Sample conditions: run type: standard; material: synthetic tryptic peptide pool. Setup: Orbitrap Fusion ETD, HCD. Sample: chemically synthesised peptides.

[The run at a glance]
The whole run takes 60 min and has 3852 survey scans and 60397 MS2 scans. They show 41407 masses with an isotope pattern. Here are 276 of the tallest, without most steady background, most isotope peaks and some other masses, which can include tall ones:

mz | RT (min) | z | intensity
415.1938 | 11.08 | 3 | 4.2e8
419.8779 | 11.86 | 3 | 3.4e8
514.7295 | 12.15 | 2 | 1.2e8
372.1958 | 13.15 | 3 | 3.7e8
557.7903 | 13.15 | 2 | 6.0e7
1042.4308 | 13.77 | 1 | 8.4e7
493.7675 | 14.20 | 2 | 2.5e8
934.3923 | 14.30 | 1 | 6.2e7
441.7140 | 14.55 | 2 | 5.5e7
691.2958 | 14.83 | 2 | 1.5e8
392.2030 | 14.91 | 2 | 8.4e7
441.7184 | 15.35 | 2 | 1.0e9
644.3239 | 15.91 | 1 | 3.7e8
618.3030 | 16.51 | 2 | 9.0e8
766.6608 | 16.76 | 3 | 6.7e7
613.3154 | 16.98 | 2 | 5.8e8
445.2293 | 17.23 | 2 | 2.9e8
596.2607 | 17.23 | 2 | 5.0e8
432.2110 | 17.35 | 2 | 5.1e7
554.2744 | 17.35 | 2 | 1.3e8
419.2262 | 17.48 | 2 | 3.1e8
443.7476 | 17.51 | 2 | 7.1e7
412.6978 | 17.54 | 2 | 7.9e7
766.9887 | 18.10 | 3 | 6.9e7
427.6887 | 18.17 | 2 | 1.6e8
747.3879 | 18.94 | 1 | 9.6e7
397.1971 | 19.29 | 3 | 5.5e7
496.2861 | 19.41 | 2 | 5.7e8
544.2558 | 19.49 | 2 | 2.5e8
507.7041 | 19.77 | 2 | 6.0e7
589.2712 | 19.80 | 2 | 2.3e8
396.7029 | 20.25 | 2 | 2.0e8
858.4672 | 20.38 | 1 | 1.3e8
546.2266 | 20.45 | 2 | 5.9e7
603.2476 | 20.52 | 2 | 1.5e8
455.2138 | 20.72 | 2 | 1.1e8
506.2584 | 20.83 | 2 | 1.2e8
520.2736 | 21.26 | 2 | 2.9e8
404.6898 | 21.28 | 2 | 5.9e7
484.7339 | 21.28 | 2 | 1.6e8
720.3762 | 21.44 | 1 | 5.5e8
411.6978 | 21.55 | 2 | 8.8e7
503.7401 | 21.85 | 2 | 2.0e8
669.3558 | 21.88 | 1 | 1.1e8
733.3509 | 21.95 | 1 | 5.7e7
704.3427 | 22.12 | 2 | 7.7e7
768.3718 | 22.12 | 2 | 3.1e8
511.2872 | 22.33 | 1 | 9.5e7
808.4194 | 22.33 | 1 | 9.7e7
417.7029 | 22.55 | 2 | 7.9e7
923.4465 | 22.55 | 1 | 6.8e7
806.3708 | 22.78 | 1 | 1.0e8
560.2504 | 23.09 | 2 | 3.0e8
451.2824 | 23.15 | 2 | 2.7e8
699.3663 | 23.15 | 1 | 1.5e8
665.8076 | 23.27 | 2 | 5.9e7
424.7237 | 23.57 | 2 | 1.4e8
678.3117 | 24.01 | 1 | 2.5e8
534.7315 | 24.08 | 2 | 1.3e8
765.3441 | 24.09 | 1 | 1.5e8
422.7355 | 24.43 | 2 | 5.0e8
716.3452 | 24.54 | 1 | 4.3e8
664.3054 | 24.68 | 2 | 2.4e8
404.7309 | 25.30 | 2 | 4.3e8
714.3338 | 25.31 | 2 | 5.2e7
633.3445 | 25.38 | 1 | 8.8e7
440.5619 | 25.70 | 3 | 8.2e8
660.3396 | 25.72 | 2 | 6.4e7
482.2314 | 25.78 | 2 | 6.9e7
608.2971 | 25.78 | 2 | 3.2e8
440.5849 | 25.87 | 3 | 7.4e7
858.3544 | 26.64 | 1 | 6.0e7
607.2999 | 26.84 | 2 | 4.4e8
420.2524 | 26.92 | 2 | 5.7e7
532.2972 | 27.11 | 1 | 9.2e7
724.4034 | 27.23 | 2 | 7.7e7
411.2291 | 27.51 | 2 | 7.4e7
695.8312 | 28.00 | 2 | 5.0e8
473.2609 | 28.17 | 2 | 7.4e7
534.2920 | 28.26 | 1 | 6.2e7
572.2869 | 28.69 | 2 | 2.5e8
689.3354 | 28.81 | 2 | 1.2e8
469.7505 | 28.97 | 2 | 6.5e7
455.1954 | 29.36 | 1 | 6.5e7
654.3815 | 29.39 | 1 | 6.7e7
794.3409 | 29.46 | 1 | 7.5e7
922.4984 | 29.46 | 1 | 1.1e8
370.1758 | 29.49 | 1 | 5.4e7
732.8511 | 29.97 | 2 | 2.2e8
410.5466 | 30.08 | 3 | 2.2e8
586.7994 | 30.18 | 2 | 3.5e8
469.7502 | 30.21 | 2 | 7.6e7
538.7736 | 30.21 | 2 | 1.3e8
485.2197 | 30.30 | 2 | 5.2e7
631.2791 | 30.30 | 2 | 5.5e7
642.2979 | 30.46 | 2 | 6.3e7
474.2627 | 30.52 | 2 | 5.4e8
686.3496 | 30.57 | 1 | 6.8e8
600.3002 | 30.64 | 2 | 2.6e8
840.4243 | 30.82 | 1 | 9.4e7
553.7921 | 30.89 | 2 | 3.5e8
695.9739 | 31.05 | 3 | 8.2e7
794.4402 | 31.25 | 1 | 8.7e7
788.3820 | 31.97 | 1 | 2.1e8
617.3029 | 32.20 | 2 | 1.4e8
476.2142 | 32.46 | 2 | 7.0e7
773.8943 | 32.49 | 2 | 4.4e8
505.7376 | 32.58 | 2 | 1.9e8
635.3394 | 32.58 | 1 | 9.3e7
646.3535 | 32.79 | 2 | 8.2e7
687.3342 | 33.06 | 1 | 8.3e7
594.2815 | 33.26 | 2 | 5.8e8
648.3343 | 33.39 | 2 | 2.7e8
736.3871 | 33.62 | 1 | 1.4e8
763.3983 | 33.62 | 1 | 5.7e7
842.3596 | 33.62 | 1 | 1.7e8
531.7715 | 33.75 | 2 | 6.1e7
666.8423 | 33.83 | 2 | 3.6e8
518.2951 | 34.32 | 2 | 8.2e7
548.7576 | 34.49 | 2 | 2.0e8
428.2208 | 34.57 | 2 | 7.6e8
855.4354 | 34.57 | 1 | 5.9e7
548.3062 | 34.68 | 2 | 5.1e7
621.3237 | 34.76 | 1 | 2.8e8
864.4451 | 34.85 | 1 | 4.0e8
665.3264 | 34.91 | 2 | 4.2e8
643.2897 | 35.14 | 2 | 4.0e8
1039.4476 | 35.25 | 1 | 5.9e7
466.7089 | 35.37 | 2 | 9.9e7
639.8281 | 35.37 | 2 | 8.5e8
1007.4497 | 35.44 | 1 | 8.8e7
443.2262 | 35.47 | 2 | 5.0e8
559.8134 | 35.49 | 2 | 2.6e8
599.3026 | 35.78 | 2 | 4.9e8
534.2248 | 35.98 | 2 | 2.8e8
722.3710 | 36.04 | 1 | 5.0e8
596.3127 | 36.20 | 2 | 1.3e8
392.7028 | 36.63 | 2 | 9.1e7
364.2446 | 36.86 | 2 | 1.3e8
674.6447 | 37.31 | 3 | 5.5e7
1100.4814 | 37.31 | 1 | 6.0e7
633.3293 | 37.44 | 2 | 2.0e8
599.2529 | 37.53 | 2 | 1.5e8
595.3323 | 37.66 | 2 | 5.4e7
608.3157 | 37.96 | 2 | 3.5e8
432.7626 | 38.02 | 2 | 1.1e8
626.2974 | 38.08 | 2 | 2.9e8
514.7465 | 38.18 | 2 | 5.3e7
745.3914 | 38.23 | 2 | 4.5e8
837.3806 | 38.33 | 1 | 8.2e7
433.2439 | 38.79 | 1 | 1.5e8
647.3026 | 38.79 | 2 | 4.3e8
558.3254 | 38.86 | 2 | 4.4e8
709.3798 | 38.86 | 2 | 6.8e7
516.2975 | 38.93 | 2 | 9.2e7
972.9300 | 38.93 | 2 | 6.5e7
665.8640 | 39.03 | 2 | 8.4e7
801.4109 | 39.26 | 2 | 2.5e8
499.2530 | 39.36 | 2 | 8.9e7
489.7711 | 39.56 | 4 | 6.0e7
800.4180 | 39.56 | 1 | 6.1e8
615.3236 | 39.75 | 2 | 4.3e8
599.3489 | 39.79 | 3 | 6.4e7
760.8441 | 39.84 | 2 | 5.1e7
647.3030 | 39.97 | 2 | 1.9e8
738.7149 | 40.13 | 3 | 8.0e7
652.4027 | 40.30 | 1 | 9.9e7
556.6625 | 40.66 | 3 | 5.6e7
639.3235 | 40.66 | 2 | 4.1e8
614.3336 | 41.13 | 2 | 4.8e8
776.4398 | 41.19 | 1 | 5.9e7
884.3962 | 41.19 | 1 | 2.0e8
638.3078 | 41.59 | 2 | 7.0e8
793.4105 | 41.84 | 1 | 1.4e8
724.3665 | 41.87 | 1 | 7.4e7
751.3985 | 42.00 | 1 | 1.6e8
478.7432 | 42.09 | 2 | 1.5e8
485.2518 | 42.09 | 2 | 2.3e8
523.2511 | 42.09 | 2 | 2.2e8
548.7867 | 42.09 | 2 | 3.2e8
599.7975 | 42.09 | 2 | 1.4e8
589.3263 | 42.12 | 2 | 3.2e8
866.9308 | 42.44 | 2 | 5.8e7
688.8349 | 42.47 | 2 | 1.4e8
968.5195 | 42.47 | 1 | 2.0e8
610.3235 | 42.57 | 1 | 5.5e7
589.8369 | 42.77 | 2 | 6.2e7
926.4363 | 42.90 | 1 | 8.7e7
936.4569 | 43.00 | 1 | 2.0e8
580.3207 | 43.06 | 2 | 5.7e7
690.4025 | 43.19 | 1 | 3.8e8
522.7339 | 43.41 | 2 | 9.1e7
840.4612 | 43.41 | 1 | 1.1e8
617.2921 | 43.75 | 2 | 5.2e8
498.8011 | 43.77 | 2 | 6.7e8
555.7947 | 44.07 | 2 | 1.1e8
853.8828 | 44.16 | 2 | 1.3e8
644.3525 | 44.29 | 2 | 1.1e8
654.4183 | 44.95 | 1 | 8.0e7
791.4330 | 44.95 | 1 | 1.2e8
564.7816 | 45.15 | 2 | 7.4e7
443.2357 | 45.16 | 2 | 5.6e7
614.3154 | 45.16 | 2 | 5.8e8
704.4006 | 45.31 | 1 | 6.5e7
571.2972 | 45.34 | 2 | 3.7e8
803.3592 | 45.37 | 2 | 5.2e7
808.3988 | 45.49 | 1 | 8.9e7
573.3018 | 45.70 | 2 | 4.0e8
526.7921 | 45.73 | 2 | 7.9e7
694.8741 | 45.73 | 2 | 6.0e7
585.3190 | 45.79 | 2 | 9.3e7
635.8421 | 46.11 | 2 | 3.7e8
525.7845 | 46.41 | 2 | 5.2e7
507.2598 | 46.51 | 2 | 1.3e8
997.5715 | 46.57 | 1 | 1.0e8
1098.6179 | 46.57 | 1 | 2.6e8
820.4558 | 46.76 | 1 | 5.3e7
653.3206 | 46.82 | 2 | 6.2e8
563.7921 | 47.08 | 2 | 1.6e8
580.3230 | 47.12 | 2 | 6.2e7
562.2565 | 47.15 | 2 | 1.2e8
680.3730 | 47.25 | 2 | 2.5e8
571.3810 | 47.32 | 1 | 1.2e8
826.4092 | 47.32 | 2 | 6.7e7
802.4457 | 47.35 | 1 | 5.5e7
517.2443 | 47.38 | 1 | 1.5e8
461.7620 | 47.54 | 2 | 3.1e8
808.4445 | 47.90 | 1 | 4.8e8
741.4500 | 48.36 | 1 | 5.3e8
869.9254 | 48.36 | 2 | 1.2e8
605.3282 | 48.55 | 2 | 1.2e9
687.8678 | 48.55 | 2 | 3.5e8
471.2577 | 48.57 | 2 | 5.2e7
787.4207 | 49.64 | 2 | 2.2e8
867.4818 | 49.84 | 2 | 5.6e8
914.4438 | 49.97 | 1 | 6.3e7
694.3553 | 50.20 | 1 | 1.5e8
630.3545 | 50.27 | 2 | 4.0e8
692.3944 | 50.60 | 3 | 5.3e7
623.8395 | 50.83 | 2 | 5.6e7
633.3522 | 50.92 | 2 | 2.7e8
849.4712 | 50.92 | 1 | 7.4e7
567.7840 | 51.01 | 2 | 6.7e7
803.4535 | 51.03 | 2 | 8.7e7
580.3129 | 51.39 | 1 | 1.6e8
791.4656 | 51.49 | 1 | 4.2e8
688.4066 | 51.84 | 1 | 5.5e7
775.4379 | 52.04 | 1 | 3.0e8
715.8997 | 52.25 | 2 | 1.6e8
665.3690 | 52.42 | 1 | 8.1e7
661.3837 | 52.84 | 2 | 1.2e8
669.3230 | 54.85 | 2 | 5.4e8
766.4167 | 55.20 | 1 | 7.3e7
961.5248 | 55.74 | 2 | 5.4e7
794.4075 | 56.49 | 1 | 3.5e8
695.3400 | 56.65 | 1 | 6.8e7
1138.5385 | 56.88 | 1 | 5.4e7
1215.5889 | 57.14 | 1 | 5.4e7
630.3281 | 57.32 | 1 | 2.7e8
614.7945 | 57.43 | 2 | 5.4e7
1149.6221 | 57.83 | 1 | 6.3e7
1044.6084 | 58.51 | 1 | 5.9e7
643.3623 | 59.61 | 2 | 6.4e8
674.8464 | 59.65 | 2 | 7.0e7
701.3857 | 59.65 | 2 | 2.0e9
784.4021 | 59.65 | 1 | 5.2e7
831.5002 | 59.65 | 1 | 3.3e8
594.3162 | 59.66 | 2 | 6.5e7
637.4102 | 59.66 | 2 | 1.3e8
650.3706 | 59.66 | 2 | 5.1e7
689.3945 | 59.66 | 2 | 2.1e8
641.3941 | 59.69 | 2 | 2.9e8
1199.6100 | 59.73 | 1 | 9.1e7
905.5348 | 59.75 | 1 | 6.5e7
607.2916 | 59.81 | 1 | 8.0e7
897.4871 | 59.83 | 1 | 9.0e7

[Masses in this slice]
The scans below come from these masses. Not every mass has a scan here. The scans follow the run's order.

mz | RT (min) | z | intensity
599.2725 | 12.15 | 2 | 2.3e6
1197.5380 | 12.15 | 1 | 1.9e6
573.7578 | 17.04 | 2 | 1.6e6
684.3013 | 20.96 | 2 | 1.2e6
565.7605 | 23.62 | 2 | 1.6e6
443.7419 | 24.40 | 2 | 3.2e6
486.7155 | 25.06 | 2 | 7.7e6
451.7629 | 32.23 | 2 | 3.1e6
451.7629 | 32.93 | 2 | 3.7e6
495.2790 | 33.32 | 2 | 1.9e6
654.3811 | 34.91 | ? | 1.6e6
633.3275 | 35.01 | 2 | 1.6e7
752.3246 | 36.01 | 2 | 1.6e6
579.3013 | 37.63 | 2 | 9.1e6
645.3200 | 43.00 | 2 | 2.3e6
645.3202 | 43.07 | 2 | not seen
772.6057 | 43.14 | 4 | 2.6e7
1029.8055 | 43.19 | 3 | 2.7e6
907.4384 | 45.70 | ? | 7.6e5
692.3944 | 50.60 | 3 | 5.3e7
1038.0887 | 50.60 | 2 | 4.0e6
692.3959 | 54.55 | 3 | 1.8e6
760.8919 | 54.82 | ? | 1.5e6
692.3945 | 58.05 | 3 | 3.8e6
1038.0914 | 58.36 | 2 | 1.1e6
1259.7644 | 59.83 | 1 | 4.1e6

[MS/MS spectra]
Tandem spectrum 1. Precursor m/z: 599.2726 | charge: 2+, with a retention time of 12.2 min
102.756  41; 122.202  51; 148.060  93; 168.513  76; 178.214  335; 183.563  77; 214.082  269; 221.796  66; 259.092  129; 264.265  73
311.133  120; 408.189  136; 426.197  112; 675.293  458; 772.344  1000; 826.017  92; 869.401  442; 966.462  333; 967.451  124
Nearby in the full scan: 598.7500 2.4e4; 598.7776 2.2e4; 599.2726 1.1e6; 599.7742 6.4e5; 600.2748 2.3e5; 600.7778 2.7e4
Likeliest peptide: GSSPPPPQSSQE
Est. probability: 90%
Could also be: none
Explained peaks:
148.060: y1
675.293: y6
772.344: y7
869.401: y8
966.462: y9
426.197: b5
259.092: y2-NH3
214.082: b3-H2O
311.133: b4-H2O
408.189: b5-H2O

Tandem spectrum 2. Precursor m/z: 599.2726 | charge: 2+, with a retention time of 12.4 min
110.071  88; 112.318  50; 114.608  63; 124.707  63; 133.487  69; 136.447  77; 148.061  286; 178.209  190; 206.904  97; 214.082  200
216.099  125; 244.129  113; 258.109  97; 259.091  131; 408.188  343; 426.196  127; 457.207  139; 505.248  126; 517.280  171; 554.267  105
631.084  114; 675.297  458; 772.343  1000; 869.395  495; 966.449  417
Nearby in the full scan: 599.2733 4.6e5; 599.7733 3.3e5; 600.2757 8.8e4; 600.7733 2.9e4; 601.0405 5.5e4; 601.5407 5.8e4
The same precursor as scan 1 and at about the same time. Shared peaks include scan 1's b5, y1, y6, y7, y8 and y9.
Likeliest peptide: GSSPPPPQSSQE
Est. probability: 90%
Could also be: none
Explained peaks:
148.061: y1
675.297: y6
772.343: y7
869.395: y8
966.449: y9
426.196: b5
258.109: y2-H2O
259.091: y2-NH3
214.082: b3-H2O
408.188: b5-H2O
216.099: internal-QS

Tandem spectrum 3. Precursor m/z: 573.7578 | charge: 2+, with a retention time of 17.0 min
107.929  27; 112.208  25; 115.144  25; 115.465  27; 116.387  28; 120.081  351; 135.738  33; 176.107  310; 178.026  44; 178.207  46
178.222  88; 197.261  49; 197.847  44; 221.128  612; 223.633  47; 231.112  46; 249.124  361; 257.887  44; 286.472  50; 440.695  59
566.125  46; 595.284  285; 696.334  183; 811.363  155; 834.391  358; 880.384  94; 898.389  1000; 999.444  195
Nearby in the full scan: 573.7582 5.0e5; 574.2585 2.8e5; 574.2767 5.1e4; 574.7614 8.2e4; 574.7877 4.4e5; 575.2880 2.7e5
Likeliest peptide: FTSDTSSRM(ox)V
Est. probability: 99%
Could also be: none
Explained peaks:
595.284: y5
696.334: y6
811.363: y7
898.389: y8
999.444: y9
249.124: b2
834.391: y8-CH4SO
880.384: y8-H2O
440.695: y8-H2O++
231.112: b2-H2O
221.128: a2
120.081: immonium F

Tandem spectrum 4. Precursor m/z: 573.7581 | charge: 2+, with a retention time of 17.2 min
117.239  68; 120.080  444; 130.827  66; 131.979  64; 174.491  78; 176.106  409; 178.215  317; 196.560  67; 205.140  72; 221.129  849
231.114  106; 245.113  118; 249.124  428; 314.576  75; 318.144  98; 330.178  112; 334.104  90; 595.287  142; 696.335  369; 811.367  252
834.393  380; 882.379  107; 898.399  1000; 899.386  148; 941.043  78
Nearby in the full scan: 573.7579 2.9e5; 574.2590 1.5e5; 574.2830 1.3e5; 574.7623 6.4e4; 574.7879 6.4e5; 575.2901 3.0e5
Same precursor as scan 3 and at about the same time. The peaks in common include scan 3's b2, y5, y6, y7 and y8.
Likeliest peptide: FTSDTSSRM(ox)V
Est. probability: 99%
Could also be: none
Explained peaks:
595.287: y5
696.335: y6
811.367: y7
898.399: y8
249.124: b2
834.393: y8-CH4SO
231.114: b2-H2O
318.144: b3-H2O
221.129: a2
120.080: immonium F

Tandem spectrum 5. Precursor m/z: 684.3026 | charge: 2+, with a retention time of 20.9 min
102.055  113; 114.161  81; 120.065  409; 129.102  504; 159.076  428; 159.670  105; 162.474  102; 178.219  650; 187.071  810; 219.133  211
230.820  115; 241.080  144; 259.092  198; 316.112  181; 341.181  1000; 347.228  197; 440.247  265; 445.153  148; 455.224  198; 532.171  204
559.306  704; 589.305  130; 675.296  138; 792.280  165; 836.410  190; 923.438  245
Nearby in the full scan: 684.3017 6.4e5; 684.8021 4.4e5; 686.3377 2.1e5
Likeliest peptide: GEEESYNPDKVT
Est. probability: 99%
Could also be: none
Explained peaks:
120.065: y1
219.133: y2
347.228: y3
559.306: y5
836.410: y7
923.438: y8
187.071: b2
316.112: b3
445.153: b4
102.055: y1-H2O
159.076: a2
675.296: precursor-H2O++
241.080: internal-EE-H2O
259.092: internal-EE
341.181: internal-PDK
440.247: internal-PDKV
455.224: internal-NPDK

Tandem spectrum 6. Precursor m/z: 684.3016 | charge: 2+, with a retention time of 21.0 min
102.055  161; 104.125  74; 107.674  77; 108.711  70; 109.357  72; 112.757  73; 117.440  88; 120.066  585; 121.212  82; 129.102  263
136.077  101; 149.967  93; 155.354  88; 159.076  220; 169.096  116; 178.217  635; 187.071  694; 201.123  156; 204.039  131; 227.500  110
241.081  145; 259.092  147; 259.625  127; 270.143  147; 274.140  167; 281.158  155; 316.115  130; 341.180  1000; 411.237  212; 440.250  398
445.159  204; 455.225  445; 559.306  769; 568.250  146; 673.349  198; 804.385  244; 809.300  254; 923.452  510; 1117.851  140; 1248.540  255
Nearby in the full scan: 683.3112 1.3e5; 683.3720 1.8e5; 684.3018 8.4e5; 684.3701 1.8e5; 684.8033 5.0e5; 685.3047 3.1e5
Same precursor as scan 5 and at about the same time. Recurring here: that scan's b2, b3, b4, y1, y5 and y8.
Likeliest peptide: GEEESYNPDKVT
Est. probability: 99%
Could also be: none
Explained peaks:
120.066: y1
559.306: y5
673.349: y6
923.452: y8
187.071: b2
316.115: b3
445.159: b4
809.300: b7
1248.540: b11
102.055: y1-H2O
201.123: y2-H2O
159.076: a2
241.081: internal-EE-H2O
259.092: internal-EE
341.180: internal-PDK
440.250: internal-PDKV
455.225: internal-NPDK
136.077: immonium Y

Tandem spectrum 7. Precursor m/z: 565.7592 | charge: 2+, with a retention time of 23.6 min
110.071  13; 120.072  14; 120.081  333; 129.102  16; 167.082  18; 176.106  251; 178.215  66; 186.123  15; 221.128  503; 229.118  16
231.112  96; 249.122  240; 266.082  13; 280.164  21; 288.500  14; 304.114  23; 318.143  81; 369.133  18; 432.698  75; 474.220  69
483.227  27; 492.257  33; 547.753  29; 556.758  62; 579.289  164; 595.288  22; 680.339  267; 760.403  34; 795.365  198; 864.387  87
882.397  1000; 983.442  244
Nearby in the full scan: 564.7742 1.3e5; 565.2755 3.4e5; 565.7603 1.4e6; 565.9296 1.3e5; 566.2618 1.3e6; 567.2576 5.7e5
Relative to scan 3, this peptide measures about 16.00 Da lighter. The peaks in common include scan 3's b2. Moved by the same mass: that scan's y5 to 579.289, y6 to 680.339, y7 to 795.365, y9 to 983.442.
Likeliest peptide: FTSDTSSRMV
Est. probability: 99%
Could also be: none
Explained peaks:
492.257: y4
579.289: y5
680.339: y6
795.365: y7
983.442: y9
249.122: b2
882.397: b8
231.112: b2-H2O
318.143: b3-H2O
864.387: b8-H2O
432.698: b8-H2O++
221.128: a2
556.758: precursor-H2O++
304.114: internal-TSD
120.081: immonium F

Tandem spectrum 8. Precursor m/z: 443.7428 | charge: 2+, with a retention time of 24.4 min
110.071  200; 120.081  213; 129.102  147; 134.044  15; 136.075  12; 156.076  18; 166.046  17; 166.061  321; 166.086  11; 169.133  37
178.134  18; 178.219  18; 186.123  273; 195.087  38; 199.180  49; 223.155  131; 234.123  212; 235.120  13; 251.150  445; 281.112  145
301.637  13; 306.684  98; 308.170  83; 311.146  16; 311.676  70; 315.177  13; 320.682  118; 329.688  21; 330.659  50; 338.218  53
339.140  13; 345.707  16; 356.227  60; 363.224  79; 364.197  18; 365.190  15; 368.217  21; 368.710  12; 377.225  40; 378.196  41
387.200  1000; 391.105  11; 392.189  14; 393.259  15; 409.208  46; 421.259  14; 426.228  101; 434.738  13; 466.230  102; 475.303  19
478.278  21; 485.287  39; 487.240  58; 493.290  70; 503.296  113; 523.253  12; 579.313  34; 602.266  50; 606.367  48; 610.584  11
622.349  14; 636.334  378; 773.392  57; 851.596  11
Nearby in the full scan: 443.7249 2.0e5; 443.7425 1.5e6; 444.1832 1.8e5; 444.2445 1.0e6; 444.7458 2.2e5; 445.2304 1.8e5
Likeliest peptide: IHGIGKFD
Est. probability: 99%
Could also be: none
Explained peaks:
134.044: y1
281.112: y2
409.208: y3
466.230: y4
579.313: y5
636.334: y6
773.392: y7
387.200: y7++
251.150: b2
308.170: b3
421.259: b4
478.278: b5
606.367: b6
377.225: b7++
378.196: y7-H2O++
368.217: b7-H2O++
368.710: b7-NH3++
223.155: a2
393.259: a4
434.738: precursor-H2O++
186.123: internal-GK
195.087: internal-HG
356.227: internal-GIGK
365.190: internal-HGIG
110.071: immonium H
120.081: immonium F

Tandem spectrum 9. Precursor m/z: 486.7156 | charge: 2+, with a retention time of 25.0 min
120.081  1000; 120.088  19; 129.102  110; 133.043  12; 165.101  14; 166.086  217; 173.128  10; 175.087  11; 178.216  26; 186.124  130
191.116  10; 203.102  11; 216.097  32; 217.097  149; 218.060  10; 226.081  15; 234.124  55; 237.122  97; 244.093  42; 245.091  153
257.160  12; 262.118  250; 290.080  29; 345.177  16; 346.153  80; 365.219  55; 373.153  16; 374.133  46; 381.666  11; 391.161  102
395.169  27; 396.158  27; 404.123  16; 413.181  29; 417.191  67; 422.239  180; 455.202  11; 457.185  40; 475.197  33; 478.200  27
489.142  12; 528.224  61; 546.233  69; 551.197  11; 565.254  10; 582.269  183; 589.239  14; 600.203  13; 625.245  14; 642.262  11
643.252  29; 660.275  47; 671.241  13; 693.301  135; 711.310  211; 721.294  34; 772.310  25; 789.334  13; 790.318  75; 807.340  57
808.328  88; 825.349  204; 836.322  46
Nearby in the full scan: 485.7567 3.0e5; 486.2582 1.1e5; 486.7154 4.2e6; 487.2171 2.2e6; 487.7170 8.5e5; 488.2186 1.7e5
Likeliest peptide: FNEC(cam)GKAF
Est. probability: 99%
Could also be: none
Explained peaks:
166.086: y1
237.122: y2
365.219: y3
422.239: y4
582.269: y5
711.310: y6
825.349: y7
413.181: y7++
262.118: b2
391.161: b3
551.197: b4
807.340: b7
693.301: y6-H2O
808.328: y7-NH3
245.091: b2-NH3
373.153: b3-H2O
374.133: b3-NH3
789.334: b7-H2O
790.318: b7-NH3
395.169: b7-H2O++
234.124: a2
478.200: precursor-NH3++
186.124: internal-GK
216.097: internal-NE-CO
218.060: internal-C(cam)G
226.081: internal-NE-H2O
244.093: internal-NE
257.160: internal-GKA
290.080: internal-EC(cam)
346.153: internal-C(cam)GK
404.123: internal-NEC(cam)
417.191: internal-C(cam)GKA
475.197: internal-EC(cam)GK
120.081: immonium F
133.043: immonium C(cam)

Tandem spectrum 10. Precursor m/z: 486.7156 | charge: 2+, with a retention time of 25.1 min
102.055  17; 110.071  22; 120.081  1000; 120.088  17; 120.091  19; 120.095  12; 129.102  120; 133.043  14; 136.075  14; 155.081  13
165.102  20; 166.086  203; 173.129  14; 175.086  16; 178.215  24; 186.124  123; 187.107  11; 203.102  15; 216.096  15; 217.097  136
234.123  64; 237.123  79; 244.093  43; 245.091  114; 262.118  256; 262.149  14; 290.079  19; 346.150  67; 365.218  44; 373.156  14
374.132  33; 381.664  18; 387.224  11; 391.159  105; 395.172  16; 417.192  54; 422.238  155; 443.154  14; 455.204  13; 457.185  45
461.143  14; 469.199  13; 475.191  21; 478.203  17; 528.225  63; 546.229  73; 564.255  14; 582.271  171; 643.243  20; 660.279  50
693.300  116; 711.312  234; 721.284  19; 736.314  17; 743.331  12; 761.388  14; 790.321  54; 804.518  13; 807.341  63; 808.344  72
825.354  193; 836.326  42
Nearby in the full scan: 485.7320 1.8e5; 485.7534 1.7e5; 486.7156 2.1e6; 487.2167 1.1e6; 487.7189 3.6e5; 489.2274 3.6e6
Same precursor as scan 9 and at about the same time. Recurring here: that scan's b7, y1, y2, y3, y4, y5, y6 and y7.
Likeliest peptide: FNEC(cam)GKAF
Est. probability: 99%
Could also be: none
Explained peaks:
166.086: y1
237.123: y2
365.218: y3
422.238: y4
582.271: y5
711.312: y6
825.354: y7
262.118: b2
391.159: b3
807.341: b7
693.300: y6-H2O
245.091: b2-NH3
374.132: b3-NH3
790.321: b7-NH3
395.172: b7-H2O++
234.123: a2
478.203: precursor-NH3++
186.124: internal-GK
216.096: internal-NE-CO
244.093: internal-NE
290.079: internal-EC(cam)
417.192: internal-C(cam)GKA
461.143: internal-NEC(cam)G
102.055: immonium E
120.081: immonium F
133.043: immonium C(cam)

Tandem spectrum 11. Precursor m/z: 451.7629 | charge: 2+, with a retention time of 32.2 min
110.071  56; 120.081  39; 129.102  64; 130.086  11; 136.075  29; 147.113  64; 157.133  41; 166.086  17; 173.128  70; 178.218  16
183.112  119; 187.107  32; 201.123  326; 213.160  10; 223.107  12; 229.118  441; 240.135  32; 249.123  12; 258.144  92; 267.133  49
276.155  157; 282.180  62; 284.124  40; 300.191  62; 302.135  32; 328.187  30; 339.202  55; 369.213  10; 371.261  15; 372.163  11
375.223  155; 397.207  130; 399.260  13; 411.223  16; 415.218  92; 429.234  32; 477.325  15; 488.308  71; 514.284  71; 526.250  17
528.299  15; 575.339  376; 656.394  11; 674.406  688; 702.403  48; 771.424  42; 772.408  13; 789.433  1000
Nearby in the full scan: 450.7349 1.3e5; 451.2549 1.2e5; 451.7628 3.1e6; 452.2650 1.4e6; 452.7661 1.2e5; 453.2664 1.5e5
Likeliest peptide: DIVSILDK
Est. probability: 70%
Could also be: IDVVTVEK 20%
Explained peaks for the first candidate:
147.113: y1
375.223: y3
488.308: y4
575.339: y5
674.406: y6
229.118: b2
328.187: b3
415.218: b4
528.299: b5
129.102: y1-H2O
130.086: y1-NH3
656.394: y6-H2O
397.207: b4-H2O
201.123: a2
300.191: a3
187.107: internal-VS
213.160: internal-IV
429.234: internal-SILD

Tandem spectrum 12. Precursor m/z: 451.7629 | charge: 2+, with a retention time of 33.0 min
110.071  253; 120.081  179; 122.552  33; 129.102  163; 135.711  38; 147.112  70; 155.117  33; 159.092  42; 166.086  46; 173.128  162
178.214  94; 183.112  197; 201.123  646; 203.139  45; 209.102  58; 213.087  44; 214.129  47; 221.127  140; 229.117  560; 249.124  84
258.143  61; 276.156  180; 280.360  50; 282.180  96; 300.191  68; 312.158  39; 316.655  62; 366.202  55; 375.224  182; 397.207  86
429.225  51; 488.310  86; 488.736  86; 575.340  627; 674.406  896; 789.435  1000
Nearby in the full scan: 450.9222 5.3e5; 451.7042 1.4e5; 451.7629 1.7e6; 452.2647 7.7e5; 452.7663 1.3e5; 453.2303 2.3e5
Likeliest peptide: DIVSILDK
Est. probability: 65%
Could also be: IDVVTVEK 20%
Explained peaks for the first candidate:
147.112: y1
375.224: y3
488.310: y4
575.340: y5
674.406: y6
229.117: b2
129.102: y1-H2O
397.207: b4-H2O
201.123: a2
300.191: a3

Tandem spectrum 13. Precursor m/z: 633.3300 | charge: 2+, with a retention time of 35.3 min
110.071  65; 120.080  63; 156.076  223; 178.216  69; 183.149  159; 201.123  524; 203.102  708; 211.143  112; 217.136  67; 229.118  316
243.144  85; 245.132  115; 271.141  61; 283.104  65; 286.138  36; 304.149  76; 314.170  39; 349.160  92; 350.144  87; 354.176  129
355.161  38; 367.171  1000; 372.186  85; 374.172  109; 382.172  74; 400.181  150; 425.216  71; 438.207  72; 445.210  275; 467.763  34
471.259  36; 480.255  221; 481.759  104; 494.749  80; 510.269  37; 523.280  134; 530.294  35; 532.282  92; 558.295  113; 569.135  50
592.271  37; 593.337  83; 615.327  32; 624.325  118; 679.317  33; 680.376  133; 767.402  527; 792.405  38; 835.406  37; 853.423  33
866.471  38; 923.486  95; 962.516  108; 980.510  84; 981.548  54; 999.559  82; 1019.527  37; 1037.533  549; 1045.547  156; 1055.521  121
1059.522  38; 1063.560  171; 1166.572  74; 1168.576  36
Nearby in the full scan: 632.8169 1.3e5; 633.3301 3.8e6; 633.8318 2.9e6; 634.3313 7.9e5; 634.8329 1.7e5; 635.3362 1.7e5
Likeliest peptide: VEGGGVSSLLPNH
Est. probability: 99%
Could also be: none
Explained peaks:
156.076: y1
367.171: y3
480.255: y4
593.337: y5
680.376: y6
767.402: y7
866.471: y8
923.486: y9
980.510: y10
1037.533: y11
1166.572: y12
229.118: b2
286.138: b3
400.181: b5
349.160: y3-H2O
350.144: y3-NH3
481.759: y10-H2O++
1019.527: y11-H2O
510.269: y11-H2O++
382.172: b5-H2O
201.123: a2
372.186: a5
624.325: precursor-H2O++
183.149: internal-LP-CO
211.143: internal-LP
271.141: internal-GGGV
110.071: immonium H

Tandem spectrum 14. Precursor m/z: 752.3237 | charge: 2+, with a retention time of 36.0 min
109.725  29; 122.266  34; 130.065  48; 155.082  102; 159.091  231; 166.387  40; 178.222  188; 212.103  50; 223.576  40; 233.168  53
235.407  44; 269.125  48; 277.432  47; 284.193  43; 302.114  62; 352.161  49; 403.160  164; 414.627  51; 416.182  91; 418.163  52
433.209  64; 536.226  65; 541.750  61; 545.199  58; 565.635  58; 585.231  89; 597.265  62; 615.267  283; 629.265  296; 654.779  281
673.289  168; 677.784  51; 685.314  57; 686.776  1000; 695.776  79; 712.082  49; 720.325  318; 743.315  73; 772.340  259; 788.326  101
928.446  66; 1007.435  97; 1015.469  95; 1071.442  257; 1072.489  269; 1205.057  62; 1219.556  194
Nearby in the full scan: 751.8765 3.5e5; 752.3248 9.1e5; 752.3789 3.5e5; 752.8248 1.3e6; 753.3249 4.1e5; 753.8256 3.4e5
Likeliest peptide: PGGGM(ox)EKDGPEWDL
Est. probability: 99%
Could also be: none
Explained peaks:
433.209: y3
155.082: b2
212.103: b3
269.125: b4
545.199: b6
788.326: b8
1071.442: b11
536.226: b11++
629.265: b12++
686.776: b13++
352.161: b5-CH4SO
720.325: precursor-CH4SO++
743.315: precursor-H2O++
302.114: internal-WD
159.091: immonium W

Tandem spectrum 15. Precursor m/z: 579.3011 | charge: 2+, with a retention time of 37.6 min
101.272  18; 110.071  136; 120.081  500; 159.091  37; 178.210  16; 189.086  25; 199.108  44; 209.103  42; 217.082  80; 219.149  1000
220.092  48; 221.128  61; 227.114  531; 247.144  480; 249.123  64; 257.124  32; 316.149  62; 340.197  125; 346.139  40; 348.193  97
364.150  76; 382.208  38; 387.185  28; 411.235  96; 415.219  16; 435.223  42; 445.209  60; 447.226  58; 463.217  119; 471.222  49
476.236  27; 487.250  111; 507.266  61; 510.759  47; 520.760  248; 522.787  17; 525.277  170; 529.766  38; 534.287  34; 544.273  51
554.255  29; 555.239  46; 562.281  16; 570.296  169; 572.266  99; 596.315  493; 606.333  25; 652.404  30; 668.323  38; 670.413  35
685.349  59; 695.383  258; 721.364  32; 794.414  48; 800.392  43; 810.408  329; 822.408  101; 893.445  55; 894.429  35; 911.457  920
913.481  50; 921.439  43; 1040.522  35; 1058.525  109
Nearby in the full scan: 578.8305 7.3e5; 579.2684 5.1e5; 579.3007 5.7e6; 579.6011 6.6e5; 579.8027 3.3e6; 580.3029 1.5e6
Likeliest peptide: VFTDVANAIHA
Est. probability: 99%
Could also be: none
Explained peaks:
227.114: y2
340.197: y3
411.235: y4
525.277: y5
596.315: y6
695.383: y7
810.408: y8
911.457: y9
1058.525: y10
529.766: y10++
247.144: b2
348.193: b3
463.217: b4
562.281: b5
209.103: y2-H2O
893.445: y9-H2O
894.429: y9-NH3
447.226: y9-H2O++
1040.522: y10-H2O
520.760: y10-H2O++
445.209: b4-H2O
544.273: b5-H2O
800.392: b8-H2O
913.481: b9-H2O
219.149: a2
435.223: a4
570.296: precursor-H2O++
189.086: internal-TD-CO
217.082: internal-TD
221.128: internal-FT-CO
249.123: internal-FT
257.124: internal-ANA
316.149: internal-TDV
346.139: internal-FTD-H2O
364.150: internal-FTD
387.185: internal-TDVA
110.071: immonium H
120.081: immonium F

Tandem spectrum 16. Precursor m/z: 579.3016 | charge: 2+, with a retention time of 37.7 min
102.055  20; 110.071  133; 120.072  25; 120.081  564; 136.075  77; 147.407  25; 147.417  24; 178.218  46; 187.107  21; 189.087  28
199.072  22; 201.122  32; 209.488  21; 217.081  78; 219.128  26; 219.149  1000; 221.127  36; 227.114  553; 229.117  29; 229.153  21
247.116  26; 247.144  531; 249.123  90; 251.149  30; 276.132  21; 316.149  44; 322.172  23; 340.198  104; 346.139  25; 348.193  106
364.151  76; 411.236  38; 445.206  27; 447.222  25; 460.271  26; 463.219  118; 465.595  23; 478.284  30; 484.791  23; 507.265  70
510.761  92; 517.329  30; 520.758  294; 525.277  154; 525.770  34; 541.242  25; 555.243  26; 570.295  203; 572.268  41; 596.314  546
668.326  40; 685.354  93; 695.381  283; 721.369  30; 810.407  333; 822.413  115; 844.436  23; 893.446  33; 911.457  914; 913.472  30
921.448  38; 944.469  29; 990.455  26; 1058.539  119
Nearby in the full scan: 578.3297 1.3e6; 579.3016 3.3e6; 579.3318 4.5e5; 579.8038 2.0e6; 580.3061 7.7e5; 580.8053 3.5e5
The same precursor as scan 15 and at about the same time. The peaks in common include that scan's y3, y4, y5, y6, y7, y8, y9 and y10.
Likeliest peptide: VFTDVANAIHA
Est. probability: 99%
Could also be: none
Explained peaks:
227.114: y2
340.198: y3
411.236: y4
525.277: y5
596.314: y6
695.381: y7
810.407: y8
911.457: y9
1058.539: y10
247.144: b2
348.193: b3
463.219: b4
893.446: y9-H2O
447.222: y9-H2O++
520.758: y10-H2O++
445.206: b4-H2O
913.472: b9-H2O
525.770: b10-H2O++
219.149: a2
570.295: precursor-H2O++
189.087: internal-TD-CO
199.072: internal-TD-H2O
217.081: internal-TD
221.127: internal-FT-CO
249.123: internal-FT
251.149: internal-IH
316.149: internal-TDV
346.139: internal-FTD-H2O
364.151: internal-FTD
110.071: immonium H
120.081: immonium F

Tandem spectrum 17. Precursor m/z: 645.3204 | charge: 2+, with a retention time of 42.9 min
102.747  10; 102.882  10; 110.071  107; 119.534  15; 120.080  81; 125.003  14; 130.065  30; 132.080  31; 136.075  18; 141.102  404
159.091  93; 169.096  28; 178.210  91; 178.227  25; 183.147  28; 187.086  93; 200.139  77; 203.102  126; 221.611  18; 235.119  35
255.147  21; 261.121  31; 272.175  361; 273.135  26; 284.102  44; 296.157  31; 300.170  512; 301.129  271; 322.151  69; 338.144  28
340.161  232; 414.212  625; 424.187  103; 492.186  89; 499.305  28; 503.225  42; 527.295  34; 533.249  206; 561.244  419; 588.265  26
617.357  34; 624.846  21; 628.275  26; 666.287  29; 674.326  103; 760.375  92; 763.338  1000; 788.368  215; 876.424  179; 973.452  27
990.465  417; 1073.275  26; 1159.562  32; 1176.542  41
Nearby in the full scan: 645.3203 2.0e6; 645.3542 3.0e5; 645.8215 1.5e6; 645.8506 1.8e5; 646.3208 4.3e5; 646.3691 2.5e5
Likeliest peptide: IWNLPYYHPS
Est. probability: 99%
Could also be: none
Explained peaks:
203.102: y2
340.161: y3
503.225: y4
666.287: y5
763.338: y6
876.424: y7
990.465: y8
1176.542: y9
300.170: b2
414.212: b3
527.295: b4
322.151: y3-H2O
272.175: a2
235.119: internal-HP
261.121: internal-PY
273.135: internal-WN-CO
301.129: internal-WN
424.187: internal-PYY
561.244: internal-PYYH
110.071: immonium H
136.075: immonium Y
159.091: immonium W

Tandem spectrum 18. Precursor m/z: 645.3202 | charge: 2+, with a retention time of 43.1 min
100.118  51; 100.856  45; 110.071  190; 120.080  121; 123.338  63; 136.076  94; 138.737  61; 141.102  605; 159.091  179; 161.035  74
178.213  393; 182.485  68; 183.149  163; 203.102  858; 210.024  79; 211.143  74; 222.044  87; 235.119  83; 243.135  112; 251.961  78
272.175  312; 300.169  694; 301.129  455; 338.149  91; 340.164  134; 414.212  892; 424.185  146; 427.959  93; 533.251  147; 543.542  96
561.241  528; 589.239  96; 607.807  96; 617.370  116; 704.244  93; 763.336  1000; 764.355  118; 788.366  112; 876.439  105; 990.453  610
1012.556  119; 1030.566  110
Same precursor as scan 17 and at about the same time. Recurring here: that scan's b2, b3, y2, y3, y6, y7 and y8.
Likeliest peptide: IWNLPYYHPS
Est. probability: 99%
Could also be: none
Explained peaks:
203.102: y2
340.164: y3
763.336: y6
876.439: y7
990.453: y8
300.169: b2
414.212: b3
272.175: a2
183.149: internal-LP-CO
211.143: internal-LP
235.119: internal-HP
301.129: internal-WN
424.185: internal-PYY
561.241: internal-PYYH
110.071: immonium H
136.076: immonium Y
159.091: immonium W

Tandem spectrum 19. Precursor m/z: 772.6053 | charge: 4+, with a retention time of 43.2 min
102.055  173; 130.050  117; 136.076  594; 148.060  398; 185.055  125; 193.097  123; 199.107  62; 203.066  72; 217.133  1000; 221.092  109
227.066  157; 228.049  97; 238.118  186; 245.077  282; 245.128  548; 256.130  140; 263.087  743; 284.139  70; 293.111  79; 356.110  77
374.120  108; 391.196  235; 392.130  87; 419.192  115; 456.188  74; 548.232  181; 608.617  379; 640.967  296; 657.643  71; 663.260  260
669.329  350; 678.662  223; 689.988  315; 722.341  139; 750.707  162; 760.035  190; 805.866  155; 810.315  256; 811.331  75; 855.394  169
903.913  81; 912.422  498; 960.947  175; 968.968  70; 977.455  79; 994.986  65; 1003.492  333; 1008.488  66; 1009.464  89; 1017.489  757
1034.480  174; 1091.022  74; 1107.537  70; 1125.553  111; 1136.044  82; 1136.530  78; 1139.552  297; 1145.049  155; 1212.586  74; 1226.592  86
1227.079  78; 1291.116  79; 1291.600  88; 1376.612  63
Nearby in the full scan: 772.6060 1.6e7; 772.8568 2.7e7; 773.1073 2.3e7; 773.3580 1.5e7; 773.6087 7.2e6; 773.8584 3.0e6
Likeliest peptide: PFPWGDGNHTLFHNPHVNPLPTGYEDE
Est. probability: 90%
Could also be: none
Explained peaks:
148.060: y1
263.087: y2
392.130: y3
810.315: y7
245.128: b2
977.455: b17++
1034.480: b18++
689.988: b18+++
722.341: b19+++
1139.552: b20++
760.035: b20+++
130.050: y1-H2O
245.077: y2-H2O
374.120: y3-H2O
217.133: a2
193.097: internal-GY-CO
199.107: internal-PT
221.092: internal-GY
238.118: internal-PTG-H2O
256.130: internal-PTG
284.139: internal-PW
293.111: internal-YE
419.192: internal-PTGY
456.188: internal-PWGD
548.232: internal-PTGYE
663.260: internal-PTGYED
102.055: immonium E
136.076: immonium Y

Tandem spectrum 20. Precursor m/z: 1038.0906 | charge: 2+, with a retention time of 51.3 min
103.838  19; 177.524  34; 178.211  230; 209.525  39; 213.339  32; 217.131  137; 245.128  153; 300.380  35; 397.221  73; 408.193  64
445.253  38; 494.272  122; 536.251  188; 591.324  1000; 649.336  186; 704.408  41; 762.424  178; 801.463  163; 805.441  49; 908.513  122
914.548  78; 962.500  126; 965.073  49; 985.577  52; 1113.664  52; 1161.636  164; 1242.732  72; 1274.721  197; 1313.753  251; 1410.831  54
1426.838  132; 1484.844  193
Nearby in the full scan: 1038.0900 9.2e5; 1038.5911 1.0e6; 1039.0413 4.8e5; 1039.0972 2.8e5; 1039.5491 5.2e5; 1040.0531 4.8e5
Likeliest peptide: PFYQLLAEKALPLPPHLQ
Est. probability: 99%
Could also be: none
Explained peaks:
397.221: y3
494.272: y4
591.324: y5
704.408: y6
801.463: y7
914.548: y8
985.577: y9
1113.664: y10
1242.732: y11
1313.753: y12
1426.838: y13
245.128: b2
408.193: b3
536.251: b4
649.336: b5
762.424: b6
962.500: b8
1161.636: b10
1274.721: b11
1484.844: b13
908.513: b16++
965.073: b17++
217.131: a2

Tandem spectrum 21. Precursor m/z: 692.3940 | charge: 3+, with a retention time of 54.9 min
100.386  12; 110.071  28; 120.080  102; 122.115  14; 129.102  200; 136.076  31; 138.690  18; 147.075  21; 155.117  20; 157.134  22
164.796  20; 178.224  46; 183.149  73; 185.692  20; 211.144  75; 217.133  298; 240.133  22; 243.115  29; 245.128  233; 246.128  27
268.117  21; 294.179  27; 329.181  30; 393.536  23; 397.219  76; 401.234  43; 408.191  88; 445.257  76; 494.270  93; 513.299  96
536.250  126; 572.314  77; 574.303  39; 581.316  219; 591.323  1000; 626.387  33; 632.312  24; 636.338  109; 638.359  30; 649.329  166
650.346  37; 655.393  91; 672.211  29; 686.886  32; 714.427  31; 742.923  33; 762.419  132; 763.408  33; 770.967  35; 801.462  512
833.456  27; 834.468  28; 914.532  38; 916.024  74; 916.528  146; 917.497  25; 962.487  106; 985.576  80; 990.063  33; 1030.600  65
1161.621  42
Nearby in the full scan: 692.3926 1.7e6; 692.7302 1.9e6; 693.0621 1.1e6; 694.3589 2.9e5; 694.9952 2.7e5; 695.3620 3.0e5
The same neutral mass as scan 20, at another charge, but 4 min later. Shared peaks include that scan's b8, b10, y3, y4, y5, y7, y8 and y9.
Likeliest peptide: PFYQLLAEKALPLPPHLQ
Est. probability: 99%
Could also be: none
Explained peaks:
147.075: y1
397.219: y3
494.270: y4
591.323: y5
801.462: y7
401.234: y7++
914.532: y8
985.576: y9
916.024: y16++
245.128: b2
408.191: b3
536.250: b4
649.329: b5
762.419: b6
833.456: b7
962.487: b8
1161.621: b10
581.316: b10++
742.923: b13++
574.303: y5-NH3
632.312: b5-NH3
572.314: b10-H2O++
217.133: a2
183.149: internal-LP-CO
211.144: internal-LP
329.181: internal-AEK
445.257: internal-LPPH
655.393: internal-PLPPHL
110.071: immonium H
120.080: immonium F
136.076: immonium Y
916.528: y16++ M+1

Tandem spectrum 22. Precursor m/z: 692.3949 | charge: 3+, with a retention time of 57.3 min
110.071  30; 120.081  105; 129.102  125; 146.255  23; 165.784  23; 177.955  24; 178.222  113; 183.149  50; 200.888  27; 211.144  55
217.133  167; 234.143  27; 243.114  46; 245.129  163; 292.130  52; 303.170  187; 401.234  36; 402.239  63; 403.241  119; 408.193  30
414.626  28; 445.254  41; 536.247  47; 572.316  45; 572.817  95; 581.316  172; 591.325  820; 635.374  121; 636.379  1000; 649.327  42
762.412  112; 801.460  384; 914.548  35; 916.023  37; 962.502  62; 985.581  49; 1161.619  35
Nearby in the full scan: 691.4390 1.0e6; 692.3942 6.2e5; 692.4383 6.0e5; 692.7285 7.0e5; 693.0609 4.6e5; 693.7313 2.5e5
Same precursor as scan 21, but 2 min later. Shared peaks include that scan's b10, b10++, y5, y7, y7++, y8, y9 and y16++.
Likeliest peptide: PFYQLLAEKALPLPPHLQ
Est. probability: 99%
Could also be: none
Explained peaks:
591.325: y5
801.460: y7
401.234: y7++
914.548: y8
985.581: y9
916.023: y16++
245.129: b2
408.193: b3
536.247: b4
649.327: b5
762.412: b6
962.502: b8
1161.619: b10
581.316: b10++
572.316: b10-H2O++
217.133: a2
183.149: internal-LP-CO
211.144: internal-LP
292.130: internal-YQ
445.254: internal-LPPH
110.071: immonium H
120.081: immonium F

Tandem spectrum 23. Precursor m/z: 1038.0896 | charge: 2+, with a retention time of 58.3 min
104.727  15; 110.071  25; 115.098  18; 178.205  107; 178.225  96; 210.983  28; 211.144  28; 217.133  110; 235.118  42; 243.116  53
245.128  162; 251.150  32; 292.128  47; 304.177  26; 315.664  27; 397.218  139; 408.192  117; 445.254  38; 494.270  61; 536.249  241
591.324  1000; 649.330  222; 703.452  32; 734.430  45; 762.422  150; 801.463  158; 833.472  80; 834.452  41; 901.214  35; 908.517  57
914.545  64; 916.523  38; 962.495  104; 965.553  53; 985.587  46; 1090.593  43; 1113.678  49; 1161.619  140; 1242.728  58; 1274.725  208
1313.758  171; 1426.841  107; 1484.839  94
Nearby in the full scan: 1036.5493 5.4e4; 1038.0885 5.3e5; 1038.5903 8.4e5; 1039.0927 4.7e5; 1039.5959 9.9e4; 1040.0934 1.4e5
The same neutral mass as scan 22, in a different charge state. The peaks in common include scan 22's b5, b6, b8, b10, y5, y7, y8 and y9.
Likeliest peptide: PFYQLLAEKALPLPPHLQ
Est. probability: 99%
Could also be: none
Explained peaks:
397.218: y3
494.270: y4
591.324: y5
801.463: y7
914.545: y8
985.587: y9
1113.678: y10
1242.728: y11
1313.758: y12
1426.841: y13
245.128: b2
408.192: b3
536.249: b4
649.330: b5
762.422: b6
962.495: b8
1090.593: b9
1161.619: b10
1274.725: b11
1484.839: b13
908.517: b16++
217.133: a2
211.144: internal-LP
235.118: internal-PH
251.150: internal-HL
292.128: internal-YQ
445.254: internal-LPPH
110.071: immonium H

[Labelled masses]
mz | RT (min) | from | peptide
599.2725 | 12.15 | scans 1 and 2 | GSSPPPPQSSQE
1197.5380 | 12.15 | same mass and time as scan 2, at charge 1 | GSSPPPPQSSQE
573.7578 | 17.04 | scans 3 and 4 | FTSDTSSRM(ox)V
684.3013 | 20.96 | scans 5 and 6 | GEEESYNPDKVT
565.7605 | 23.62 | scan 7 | FTSDTSSRMV
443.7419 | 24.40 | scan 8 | IHGIGKFD
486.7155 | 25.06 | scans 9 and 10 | FNEC(cam)GKAF
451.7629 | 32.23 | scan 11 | DIVSILDK (uncertain)
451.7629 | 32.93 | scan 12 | DIVSILDK (uncertain)
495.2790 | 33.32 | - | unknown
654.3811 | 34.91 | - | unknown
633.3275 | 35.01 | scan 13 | VEGGGVSSLLPNH
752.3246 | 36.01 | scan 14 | PGGGM(ox)EKDGPEWDL
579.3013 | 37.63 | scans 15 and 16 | VFTDVANAIHA
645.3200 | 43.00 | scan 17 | IWNLPYYHPS
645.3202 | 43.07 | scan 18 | IWNLPYYHPS
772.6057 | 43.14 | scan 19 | PFPWGDGNHTLFHNPHVNPLPTGYEDE
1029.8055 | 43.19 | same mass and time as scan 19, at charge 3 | PFPWGDGNHTLFHNPHVNPLPTGYEDE
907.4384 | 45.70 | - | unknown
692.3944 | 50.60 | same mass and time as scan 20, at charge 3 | PFYQLLAEKALPLPPHLQ
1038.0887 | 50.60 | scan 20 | PFYQLLAEKALPLPPHLQ
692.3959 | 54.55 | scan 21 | PFYQLLAEKALPLPPHLQ
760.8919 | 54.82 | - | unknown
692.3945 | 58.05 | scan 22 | PFYQLLAEKALPLPPHLQ
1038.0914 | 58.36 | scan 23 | PFYQLLAEKALPLPPHLQ
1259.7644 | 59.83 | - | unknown